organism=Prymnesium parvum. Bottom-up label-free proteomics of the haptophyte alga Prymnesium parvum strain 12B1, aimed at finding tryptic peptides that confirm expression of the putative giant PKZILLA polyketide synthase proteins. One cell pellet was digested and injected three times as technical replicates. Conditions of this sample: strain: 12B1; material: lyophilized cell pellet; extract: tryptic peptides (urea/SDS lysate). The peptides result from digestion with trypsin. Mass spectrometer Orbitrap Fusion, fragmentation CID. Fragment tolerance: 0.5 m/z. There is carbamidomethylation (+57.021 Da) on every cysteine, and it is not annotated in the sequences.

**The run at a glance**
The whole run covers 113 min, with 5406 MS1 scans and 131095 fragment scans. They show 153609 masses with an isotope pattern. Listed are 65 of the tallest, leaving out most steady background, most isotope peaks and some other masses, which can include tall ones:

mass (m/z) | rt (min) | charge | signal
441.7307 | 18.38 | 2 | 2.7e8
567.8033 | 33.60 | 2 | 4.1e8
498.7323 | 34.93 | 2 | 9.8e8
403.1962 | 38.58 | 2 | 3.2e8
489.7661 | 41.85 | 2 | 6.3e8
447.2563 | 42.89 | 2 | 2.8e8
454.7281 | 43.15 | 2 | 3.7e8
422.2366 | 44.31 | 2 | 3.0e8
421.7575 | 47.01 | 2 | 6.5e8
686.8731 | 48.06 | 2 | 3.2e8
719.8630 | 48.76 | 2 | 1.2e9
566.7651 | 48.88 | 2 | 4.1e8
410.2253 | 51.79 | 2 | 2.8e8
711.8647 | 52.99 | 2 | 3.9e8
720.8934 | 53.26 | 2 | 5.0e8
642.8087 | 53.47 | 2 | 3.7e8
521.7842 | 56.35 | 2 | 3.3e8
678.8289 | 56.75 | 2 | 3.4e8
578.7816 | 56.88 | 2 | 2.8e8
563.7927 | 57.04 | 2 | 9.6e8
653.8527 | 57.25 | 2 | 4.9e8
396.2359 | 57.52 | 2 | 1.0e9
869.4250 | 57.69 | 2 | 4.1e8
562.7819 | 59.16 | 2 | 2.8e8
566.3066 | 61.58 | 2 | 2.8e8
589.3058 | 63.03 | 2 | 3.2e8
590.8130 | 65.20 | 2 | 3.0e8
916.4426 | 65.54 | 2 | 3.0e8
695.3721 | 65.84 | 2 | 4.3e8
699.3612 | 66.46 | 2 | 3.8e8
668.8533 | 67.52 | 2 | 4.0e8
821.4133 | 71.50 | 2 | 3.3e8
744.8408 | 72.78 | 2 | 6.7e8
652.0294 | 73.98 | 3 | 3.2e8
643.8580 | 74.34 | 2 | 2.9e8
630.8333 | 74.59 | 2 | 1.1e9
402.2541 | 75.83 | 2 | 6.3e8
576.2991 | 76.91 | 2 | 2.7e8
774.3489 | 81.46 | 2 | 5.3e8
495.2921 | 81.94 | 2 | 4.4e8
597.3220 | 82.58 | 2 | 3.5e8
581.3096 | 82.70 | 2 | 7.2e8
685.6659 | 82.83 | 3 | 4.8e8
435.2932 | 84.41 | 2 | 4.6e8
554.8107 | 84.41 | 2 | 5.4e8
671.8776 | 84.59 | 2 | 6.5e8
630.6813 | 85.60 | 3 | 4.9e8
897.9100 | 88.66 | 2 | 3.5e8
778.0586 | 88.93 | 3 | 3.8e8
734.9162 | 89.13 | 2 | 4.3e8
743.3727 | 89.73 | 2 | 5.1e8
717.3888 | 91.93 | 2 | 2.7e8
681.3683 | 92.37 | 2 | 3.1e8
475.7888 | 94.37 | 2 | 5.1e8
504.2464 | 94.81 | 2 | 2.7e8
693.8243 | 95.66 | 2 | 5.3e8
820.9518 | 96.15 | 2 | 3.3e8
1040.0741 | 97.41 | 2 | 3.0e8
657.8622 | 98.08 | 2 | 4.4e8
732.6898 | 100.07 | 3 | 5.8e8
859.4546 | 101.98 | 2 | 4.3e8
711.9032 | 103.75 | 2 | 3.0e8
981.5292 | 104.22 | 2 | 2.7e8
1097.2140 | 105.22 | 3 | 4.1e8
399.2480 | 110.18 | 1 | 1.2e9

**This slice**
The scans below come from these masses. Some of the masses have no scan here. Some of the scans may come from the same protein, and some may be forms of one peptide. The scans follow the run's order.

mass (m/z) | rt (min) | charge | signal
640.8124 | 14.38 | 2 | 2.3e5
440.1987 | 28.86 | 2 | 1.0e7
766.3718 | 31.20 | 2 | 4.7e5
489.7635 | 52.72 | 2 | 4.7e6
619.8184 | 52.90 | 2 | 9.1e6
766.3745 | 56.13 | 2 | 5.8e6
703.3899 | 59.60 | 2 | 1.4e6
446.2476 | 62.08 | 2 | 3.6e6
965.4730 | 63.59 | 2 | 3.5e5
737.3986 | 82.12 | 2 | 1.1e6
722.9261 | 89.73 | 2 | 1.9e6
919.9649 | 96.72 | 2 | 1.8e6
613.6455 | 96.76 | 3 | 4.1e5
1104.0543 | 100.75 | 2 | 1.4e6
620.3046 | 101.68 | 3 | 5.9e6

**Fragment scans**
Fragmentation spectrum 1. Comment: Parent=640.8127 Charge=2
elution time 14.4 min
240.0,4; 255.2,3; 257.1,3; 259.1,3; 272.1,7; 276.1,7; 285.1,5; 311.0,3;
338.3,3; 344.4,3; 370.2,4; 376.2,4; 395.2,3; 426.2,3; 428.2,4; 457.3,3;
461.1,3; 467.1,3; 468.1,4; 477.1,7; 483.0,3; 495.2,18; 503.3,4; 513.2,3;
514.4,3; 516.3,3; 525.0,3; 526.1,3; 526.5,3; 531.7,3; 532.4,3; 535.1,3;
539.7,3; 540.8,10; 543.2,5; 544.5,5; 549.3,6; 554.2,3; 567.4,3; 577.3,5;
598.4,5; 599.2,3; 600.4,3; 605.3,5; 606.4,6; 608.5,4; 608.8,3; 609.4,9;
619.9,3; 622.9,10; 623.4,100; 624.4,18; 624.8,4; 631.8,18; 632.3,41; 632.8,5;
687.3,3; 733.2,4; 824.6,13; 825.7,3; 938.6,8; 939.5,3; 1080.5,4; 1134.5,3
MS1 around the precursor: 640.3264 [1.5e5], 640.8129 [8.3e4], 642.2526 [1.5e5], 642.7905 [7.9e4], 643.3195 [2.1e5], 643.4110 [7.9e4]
Fragment ions:
276.1 → y2 +EK
623.4 → y5 +PHL
824.6 → y8 +GGS
938.6 → y9 +N
1080.5 → y11 +AA
540.8 → y11^2
272.1 → b3 +EAA
457.3 → b5 +AN
259.1 → y2-NH3
554.2 → b7-NH3
632.3 → precursor-H2O^2
624.4 → y5 13C
825.7 → y8 13C
939.5 → y9 13C
Proposed sequence: EAAANGGSPHLEK
Est. probability: 0.90

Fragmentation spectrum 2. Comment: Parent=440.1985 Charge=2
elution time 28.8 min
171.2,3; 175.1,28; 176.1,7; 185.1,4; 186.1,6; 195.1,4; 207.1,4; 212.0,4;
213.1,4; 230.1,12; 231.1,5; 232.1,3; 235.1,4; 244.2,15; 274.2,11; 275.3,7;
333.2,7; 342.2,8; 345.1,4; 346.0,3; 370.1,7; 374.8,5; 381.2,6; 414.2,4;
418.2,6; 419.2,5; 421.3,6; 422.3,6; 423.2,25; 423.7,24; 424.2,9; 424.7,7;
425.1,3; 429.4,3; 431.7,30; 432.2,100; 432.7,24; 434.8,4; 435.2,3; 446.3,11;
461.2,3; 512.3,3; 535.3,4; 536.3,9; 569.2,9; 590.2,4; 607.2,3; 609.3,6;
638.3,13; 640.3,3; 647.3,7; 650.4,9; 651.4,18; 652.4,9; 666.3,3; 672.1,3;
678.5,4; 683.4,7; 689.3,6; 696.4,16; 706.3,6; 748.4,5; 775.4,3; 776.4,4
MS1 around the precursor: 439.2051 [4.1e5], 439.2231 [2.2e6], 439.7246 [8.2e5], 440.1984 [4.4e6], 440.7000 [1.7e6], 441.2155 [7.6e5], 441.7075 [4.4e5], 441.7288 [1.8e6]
Fragment ions: no assignments
Proposed sequence: unknown

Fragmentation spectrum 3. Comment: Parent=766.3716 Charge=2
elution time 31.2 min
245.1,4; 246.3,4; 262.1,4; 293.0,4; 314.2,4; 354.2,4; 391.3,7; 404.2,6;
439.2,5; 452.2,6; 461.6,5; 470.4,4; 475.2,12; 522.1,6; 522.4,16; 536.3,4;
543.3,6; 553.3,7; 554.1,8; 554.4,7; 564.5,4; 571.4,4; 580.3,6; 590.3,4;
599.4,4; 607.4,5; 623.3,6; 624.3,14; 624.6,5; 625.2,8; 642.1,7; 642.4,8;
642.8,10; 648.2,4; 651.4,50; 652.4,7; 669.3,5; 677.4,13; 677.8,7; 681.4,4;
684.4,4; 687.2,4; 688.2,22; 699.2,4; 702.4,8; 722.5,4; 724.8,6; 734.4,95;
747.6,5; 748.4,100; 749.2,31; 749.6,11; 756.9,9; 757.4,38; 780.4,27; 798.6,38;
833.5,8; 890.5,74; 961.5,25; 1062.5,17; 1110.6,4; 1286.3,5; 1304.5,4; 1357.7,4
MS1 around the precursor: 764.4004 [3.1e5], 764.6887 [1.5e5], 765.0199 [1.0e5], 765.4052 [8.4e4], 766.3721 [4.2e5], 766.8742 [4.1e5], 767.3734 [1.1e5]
Fragment ions:
404.2 → y4
475.2 → y5 +A
590.3 → y6 +D
677.4 → y7 +S
734.4 → y8 +G
833.5 → y9 +V
890.5 → y10 +G
961.5 → y11 +A
1062.5 → y12 +T
688.2 → y16^2
470.4 → b6
571.4 → b7 +T
642.4 → b8 +A
798.6 → b10 +GV
452.2 → b6-H2O
553.3 → b7-H2O
681.4 → b9-H2O
780.4 → b10-H2O
1110.6 → b14-H2O
314.2 → a5
543.3 → a7
624.3 → b8-H2O or y14^2
757.4 → precursor-H2O^2
Proposed sequence: GVAGGQTAGVGSDASAAR
Est. probability: 0.99

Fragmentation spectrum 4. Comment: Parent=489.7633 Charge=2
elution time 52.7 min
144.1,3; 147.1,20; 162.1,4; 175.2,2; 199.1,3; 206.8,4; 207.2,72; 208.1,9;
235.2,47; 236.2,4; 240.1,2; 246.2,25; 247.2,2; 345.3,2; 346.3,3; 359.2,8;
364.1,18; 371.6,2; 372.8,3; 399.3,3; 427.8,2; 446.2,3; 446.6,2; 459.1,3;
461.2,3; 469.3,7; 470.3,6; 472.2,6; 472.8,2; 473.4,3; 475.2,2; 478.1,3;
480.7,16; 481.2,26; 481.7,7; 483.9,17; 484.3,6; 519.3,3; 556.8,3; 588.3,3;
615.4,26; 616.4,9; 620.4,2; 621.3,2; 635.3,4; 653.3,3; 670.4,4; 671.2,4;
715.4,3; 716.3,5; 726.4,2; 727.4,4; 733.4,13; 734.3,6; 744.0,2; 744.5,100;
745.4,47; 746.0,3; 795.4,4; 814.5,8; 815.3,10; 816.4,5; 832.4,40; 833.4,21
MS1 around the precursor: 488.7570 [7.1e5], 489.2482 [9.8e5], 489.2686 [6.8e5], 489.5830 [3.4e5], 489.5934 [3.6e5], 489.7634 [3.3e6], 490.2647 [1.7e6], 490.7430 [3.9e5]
Fragment ions:
147.1 → y1 +K
246.2 → y2 +V
359.2 → y3 +L
615.4 → y5 +QQ
744.5 → y6 +E
235.2 → b2 +SF
364.1 → b3 +E
733.4 → b6 +QQL
832.4 → b7 +V
469.3 → y4-H2O
726.4 → y6-H2O
727.4 → y6-NH3
475.2 → b4-NH3
715.4 → b6-H2O
716.3 → b6-NH3
814.5 → b7-H2O
815.3 → b7-NH3
207.2 → a2
480.7 → precursor-H2O^2
616.4 → y5 13C
734.3 → b6 13C
745.4 → y6 13C
816.4 → b7-NH3 13C
833.4 → b7 13C
Proposed sequence: SFEQQLVK
Est. probability: 0.98

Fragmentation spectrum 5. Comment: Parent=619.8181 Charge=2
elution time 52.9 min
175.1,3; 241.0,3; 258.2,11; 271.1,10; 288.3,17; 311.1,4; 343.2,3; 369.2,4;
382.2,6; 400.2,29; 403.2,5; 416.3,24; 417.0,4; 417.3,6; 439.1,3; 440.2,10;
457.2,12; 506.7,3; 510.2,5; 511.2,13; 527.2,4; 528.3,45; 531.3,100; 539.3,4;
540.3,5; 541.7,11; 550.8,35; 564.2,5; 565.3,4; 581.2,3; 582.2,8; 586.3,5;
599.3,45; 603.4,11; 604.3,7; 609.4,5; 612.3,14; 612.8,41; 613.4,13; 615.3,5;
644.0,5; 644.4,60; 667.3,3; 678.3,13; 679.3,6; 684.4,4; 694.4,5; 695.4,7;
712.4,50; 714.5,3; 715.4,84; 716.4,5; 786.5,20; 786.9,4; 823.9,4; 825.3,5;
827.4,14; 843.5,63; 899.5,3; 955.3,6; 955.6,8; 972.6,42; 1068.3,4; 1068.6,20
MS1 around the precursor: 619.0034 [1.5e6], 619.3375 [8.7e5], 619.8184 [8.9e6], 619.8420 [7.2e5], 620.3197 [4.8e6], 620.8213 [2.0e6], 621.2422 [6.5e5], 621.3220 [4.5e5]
Fragment ions: no assignments
Proposed sequence: unassigned

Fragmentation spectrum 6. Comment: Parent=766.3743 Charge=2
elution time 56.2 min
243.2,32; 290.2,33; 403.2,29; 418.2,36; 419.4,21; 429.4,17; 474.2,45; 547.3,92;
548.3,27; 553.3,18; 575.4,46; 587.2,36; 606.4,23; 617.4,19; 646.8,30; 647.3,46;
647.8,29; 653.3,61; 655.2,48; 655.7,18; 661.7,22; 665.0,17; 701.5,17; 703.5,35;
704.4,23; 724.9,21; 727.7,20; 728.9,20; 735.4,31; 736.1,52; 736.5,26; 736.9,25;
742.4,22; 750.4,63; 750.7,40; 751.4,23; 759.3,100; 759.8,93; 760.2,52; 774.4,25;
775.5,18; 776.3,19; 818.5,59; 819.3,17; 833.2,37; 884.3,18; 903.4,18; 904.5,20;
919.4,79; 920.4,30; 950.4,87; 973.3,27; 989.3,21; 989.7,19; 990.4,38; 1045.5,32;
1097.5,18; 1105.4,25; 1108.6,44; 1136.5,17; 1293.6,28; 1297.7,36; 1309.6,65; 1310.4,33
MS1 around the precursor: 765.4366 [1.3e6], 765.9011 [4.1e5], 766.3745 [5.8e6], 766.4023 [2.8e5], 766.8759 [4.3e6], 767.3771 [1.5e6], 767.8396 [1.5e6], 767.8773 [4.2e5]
Fragment ions: no assignments
Proposed sequence: unknown

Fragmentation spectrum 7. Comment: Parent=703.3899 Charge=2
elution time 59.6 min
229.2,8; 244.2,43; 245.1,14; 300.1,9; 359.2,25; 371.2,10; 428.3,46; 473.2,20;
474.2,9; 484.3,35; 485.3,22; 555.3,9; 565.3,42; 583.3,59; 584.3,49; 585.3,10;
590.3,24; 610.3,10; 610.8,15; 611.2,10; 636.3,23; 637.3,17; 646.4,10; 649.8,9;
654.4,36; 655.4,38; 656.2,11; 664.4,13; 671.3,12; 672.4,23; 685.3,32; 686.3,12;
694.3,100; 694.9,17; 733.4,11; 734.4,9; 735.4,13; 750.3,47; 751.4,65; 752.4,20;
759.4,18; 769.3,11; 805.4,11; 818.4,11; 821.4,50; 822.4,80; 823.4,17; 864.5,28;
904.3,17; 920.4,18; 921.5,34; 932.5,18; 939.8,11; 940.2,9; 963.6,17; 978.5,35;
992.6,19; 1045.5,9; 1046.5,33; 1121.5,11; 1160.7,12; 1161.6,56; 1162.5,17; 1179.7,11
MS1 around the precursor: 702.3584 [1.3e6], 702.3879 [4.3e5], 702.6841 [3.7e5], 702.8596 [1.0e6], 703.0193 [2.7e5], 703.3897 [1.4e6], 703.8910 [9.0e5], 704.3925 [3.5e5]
Fragment ions:
371.2 → y3 +PVR
428.3 → y4 +G
565.3 → y5 +H
664.4 → y6 +V
735.4 → y7 +A
864.5 → y8 +E
963.6 → y9 +V
1179.7 → y11 +SE
590.3 → y11^2
671.3 → b6
978.5 → b9 +AVH
694.3 → precursor-H2O^2
Proposed sequence: LLSEVEAVHGPVR
Est. probability: 0.99

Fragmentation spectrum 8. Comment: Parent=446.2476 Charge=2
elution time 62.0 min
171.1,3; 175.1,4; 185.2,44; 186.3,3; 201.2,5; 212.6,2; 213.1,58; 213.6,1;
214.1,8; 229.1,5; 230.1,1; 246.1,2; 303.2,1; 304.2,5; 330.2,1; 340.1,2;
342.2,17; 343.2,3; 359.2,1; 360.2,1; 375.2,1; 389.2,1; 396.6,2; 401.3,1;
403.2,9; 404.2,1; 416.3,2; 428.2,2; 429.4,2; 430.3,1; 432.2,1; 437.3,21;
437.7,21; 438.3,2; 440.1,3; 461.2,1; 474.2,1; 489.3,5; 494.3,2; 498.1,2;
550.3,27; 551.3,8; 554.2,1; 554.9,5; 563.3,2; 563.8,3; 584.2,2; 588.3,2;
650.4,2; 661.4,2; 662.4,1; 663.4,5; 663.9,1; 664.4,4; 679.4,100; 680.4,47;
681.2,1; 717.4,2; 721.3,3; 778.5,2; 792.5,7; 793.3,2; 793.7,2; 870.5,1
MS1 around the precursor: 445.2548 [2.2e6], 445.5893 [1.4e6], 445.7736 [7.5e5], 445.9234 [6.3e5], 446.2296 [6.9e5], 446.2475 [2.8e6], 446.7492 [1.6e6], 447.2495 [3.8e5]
Fragment ions:
175.1 → y1 +R
304.2 → y2 +E
403.2 → y3 +V
550.3 → y4 +F
679.4 → y5 +E
792.5 → y6 +L
213.1 → b2 +VL
342.2 → b3 +E
489.3 → b4 +F
588.3 → b5 +V
185.2 → a2
437.3 → precursor-H2O^2
404.2 → y3 13C
551.3 → y4 13C
680.4 → y5 13C
793.3 → y6 13C
Proposed sequence: VLEFVER
Est. probability: 0.95

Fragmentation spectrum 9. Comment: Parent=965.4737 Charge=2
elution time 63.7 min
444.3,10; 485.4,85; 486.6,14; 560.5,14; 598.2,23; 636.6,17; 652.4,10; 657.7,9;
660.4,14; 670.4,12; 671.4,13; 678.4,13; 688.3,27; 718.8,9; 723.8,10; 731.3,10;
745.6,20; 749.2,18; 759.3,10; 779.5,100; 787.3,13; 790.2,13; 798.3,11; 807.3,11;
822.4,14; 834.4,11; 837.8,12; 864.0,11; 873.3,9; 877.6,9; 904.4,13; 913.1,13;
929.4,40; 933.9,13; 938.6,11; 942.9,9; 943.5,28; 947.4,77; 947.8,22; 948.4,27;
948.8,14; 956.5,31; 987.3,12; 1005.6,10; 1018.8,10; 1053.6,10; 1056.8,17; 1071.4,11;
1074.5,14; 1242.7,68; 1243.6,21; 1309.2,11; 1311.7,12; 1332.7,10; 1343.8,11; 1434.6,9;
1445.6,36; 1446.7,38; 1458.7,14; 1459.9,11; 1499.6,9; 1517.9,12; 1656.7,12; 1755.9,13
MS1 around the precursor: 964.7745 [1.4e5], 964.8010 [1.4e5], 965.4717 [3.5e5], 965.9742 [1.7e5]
Fragment ions:
485.4 → y5
598.2 → y6 +L
943.5 → y10
1242.7 → y13 +PTT
1343.8 → y14 +T
1458.7 → y15 +D
688.3 → b7
987.3 → b10 +PTT
1074.5 → b11 +S
1332.7 → b14 +SGN
1445.6 → b15 +L
1755.9 → b19
670.4 → b7-H2O
444.3 → a5
660.4 → a7
956.5 → precursor-H2O^2
1243.6 → y13 13C
1446.7 → b15 13C
Proposed sequence: AIEGTDTPTTSSGNLPGVGR
Est. probability: 0.90

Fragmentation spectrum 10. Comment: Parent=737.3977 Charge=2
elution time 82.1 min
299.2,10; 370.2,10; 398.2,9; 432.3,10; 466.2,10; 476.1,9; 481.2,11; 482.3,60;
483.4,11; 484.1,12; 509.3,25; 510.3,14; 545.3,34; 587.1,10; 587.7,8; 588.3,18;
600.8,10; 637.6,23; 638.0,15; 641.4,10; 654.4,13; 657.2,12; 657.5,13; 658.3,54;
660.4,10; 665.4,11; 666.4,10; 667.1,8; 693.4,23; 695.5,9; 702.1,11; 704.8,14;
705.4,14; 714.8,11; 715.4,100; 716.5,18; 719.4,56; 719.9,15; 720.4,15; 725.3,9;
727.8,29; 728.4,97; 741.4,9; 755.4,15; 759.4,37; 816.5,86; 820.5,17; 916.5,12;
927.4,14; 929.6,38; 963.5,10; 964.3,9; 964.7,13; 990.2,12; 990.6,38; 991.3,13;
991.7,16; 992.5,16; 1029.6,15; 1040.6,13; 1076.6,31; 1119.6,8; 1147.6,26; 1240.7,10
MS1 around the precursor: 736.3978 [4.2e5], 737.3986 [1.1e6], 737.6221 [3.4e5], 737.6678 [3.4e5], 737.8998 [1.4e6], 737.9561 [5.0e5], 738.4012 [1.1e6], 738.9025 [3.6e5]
Fragment ions:
715.4 → y7
816.5 → y8 +T
929.6 → y9 +L
1076.6 → y10 +M[Oxidation]
1147.6 → y11 +A
702.1 → y14^2 +AAL
398.2 → b5
545.3 → b6 +M[Oxidation]
658.3 → b7 +L
759.4 → b8 +T
1040.6 → b11 +PLA
1240.7 → b13 +EA
741.4 → b8-H2O
299.2 → a4
370.2 → a5
728.4 → precursor-H2O^2
716.5 → y7 13C
Proposed sequence: AAALAM[Oxidation]LTPLAEASK
Est. probability: 0.99

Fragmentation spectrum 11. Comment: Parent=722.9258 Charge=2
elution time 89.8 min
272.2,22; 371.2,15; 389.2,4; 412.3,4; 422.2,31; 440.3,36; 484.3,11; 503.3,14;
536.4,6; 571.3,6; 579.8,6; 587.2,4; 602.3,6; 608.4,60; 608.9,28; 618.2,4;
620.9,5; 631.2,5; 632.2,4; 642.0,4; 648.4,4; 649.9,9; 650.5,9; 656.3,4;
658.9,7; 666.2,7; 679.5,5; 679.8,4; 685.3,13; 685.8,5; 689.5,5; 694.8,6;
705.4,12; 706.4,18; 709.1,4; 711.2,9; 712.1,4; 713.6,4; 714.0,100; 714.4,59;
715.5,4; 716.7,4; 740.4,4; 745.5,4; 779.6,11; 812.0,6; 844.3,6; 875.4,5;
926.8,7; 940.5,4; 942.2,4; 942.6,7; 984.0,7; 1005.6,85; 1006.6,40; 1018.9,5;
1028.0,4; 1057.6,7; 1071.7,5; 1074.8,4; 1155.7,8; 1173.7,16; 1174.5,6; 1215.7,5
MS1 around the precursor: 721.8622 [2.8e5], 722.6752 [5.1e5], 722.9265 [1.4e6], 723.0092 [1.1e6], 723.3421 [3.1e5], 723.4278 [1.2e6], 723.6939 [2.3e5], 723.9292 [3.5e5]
Fragment ions:
272.2 → y2 +PR
371.2 → y3 +V
484.3 → y4 +L
779.6 → y7 +PVV
1005.6 → y9 +PE
503.3 → y9^2
1215.7 → y11 +PL
608.4 → y11^2
658.9 → y12^2 +T
440.3 → b5
666.2 → b7 +PE
1173.7 → b12
649.9 → y12-H2O^2
422.2 → b5-H2O
648.4 → b7-H2O
745.5 → b8-H2O
1155.7 → b12-H2O
412.3 → a5
714.0 → precursor-H2O^2
1006.6 → y9 13C
Proposed sequence: AGTPLPEPVVLVPR
Est. probability: 0.99

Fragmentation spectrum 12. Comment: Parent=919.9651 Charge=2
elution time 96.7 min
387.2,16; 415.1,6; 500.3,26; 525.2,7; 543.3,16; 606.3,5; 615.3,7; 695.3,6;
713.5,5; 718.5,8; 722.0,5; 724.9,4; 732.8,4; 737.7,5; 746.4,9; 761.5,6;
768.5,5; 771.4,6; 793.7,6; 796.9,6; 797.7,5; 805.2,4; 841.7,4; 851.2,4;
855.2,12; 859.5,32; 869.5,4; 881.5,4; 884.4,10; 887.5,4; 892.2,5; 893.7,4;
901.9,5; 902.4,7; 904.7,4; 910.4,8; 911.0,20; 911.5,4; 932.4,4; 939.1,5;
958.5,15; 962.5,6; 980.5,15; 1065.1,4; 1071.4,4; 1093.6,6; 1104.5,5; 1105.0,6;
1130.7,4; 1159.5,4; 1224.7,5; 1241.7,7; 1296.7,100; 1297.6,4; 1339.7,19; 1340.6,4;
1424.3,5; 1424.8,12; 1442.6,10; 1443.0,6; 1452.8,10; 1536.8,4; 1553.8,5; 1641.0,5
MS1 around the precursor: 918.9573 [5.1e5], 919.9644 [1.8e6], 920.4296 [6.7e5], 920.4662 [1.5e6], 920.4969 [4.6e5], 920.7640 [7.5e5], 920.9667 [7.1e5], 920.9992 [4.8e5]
Fragment ions:
387.2 → y3 +PDR
500.3 → y4 +I
615.3 → y5 +D
746.4 → y6 +M
859.5 → y7 +L
958.5 → y8 +V
1296.7 → y11 +PQL
1424.8 → y12 +Q
1553.8 → y13 +E
1641.0 → y14 +S
869.5 → y15^2 +P
415.1 → b4
543.3 → b5 +Q
768.5 → b7 +PQ
881.5 → b8 +L
980.5 → b9 +V
1093.6 → b10 +L
1224.7 → b11 +M
1339.7 → b12 +D
1452.8 → b13 +I
1536.8 → y13-NH3
525.2 → b5-H2O
962.5 → b9-H2O
911.0 → precursor-H2O^2
1297.6 → y11 13C
1340.6 → b12 13C
Proposed sequence: TPSEQPQLVLMDIPDR
Est. probability: 0.99

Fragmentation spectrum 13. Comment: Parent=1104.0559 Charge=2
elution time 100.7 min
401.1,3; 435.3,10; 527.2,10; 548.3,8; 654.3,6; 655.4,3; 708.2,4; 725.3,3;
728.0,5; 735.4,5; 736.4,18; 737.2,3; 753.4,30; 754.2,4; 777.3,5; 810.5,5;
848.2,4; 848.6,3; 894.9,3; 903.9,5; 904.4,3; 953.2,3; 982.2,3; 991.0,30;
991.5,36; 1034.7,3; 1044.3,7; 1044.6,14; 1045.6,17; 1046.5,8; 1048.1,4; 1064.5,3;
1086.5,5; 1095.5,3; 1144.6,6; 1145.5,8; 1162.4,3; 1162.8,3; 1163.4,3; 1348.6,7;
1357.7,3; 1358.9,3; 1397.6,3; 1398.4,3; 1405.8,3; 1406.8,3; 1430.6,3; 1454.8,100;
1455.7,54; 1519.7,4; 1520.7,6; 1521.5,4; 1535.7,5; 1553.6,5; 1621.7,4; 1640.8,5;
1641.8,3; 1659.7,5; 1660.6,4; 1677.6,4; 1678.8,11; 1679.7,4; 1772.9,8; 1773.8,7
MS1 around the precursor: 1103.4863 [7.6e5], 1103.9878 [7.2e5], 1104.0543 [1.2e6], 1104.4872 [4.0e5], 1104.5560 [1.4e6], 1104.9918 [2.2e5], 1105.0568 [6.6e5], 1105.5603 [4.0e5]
Fragment ions:
435.3 → y3 +PYR
548.3 → y4 +L
777.3 → y6 +TQ
848.6 → y7 +A
1034.7 → y8 +W
1357.7 → y11 +PPE
1454.8 → y12 +P
728.0 → y12^2
1640.8 → y14 +GE
991.5 → y17^2 +PNE
753.4 → b7
1044.6 → b10 +PPP
1430.6 → b13 +EWA
1659.7 → b15 +TQ
1772.9 → b16 +L
735.4 → b7-H2O
736.4 → b7-NH3
725.3 → a7
737.2 → b7-NH3 13C
1358.9 → y11 13C
1455.7 → y12 13C
1660.6 → b15 13C
1773.8 → b16 13C
Proposed sequence: LLPNEGEPPPEWATQLPYR
Est. probability: 0.99

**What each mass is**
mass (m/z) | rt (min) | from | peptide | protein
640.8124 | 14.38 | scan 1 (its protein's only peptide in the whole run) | EAAANGGSPHLEK | Zinc finger C2H2 LYAR-type domain-containing protein (A0AB34IHK7) (rests on one peptide)
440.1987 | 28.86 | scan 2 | unassigned | -
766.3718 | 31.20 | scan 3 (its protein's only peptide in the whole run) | GVAGGQTAGVGSDASAAR | Chromo domain-containing protein (A0AB34J3N3) (rests on one peptide)
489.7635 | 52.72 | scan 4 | SFEQQLVK | DUF4336 domain-containing protein (A0AB34JFI4)
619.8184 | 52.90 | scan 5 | unassigned | -
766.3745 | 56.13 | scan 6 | unassigned | -
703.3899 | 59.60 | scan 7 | LLSEVEAVHGPVR | DUF4336 domain-containing protein (A0AB34JFI4)
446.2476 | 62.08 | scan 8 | VLEFVER | DUF4336 domain-containing protein (A0AB34JFI4)
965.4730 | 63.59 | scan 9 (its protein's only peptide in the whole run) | AIEGTDTPTTSSGNLPGVGR | FHA domain-containing protein (A0AB34JHB0) (rests on one peptide)
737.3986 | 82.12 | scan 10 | AAALAM[Oxidation]LTPLAEASK | Thioredoxin domain-containing protein (A0AB34KCP5)
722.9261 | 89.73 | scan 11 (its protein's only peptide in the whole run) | AGTPLPEPVVLVPR | methionine--tRNA ligase (A0AB34JMC9) (rests on one peptide)
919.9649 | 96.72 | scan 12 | TPSEQPQLVLMDIPDR | Thioredoxin domain-containing protein (A0AB34KCP5)
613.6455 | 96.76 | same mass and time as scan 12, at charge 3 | TPSEQPQLVLMDIPDR | Thioredoxin domain-containing protein (A0AB34KCP5)
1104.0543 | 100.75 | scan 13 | LLPNEGEPPPEWATQLPYR | DUF4336 domain-containing protein (A0AB34JFI4)
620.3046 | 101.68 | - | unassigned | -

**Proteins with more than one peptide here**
- Scans 4, 7, 8 and 13: 4 peptides of DUF4336 domain-containing protein (AB1Y20_022157, A0AB34JFI4). These scans cover residues 148-160, 213-231, 396-402 and 459-466 of its 477 residues.
- Scans 10 and 12: 2 peptides of Thioredoxin domain-containing protein (AB1Y20_001130, A0AB34KCP5). These scans cover residues 314-328 and 357-372 of its 407 residues.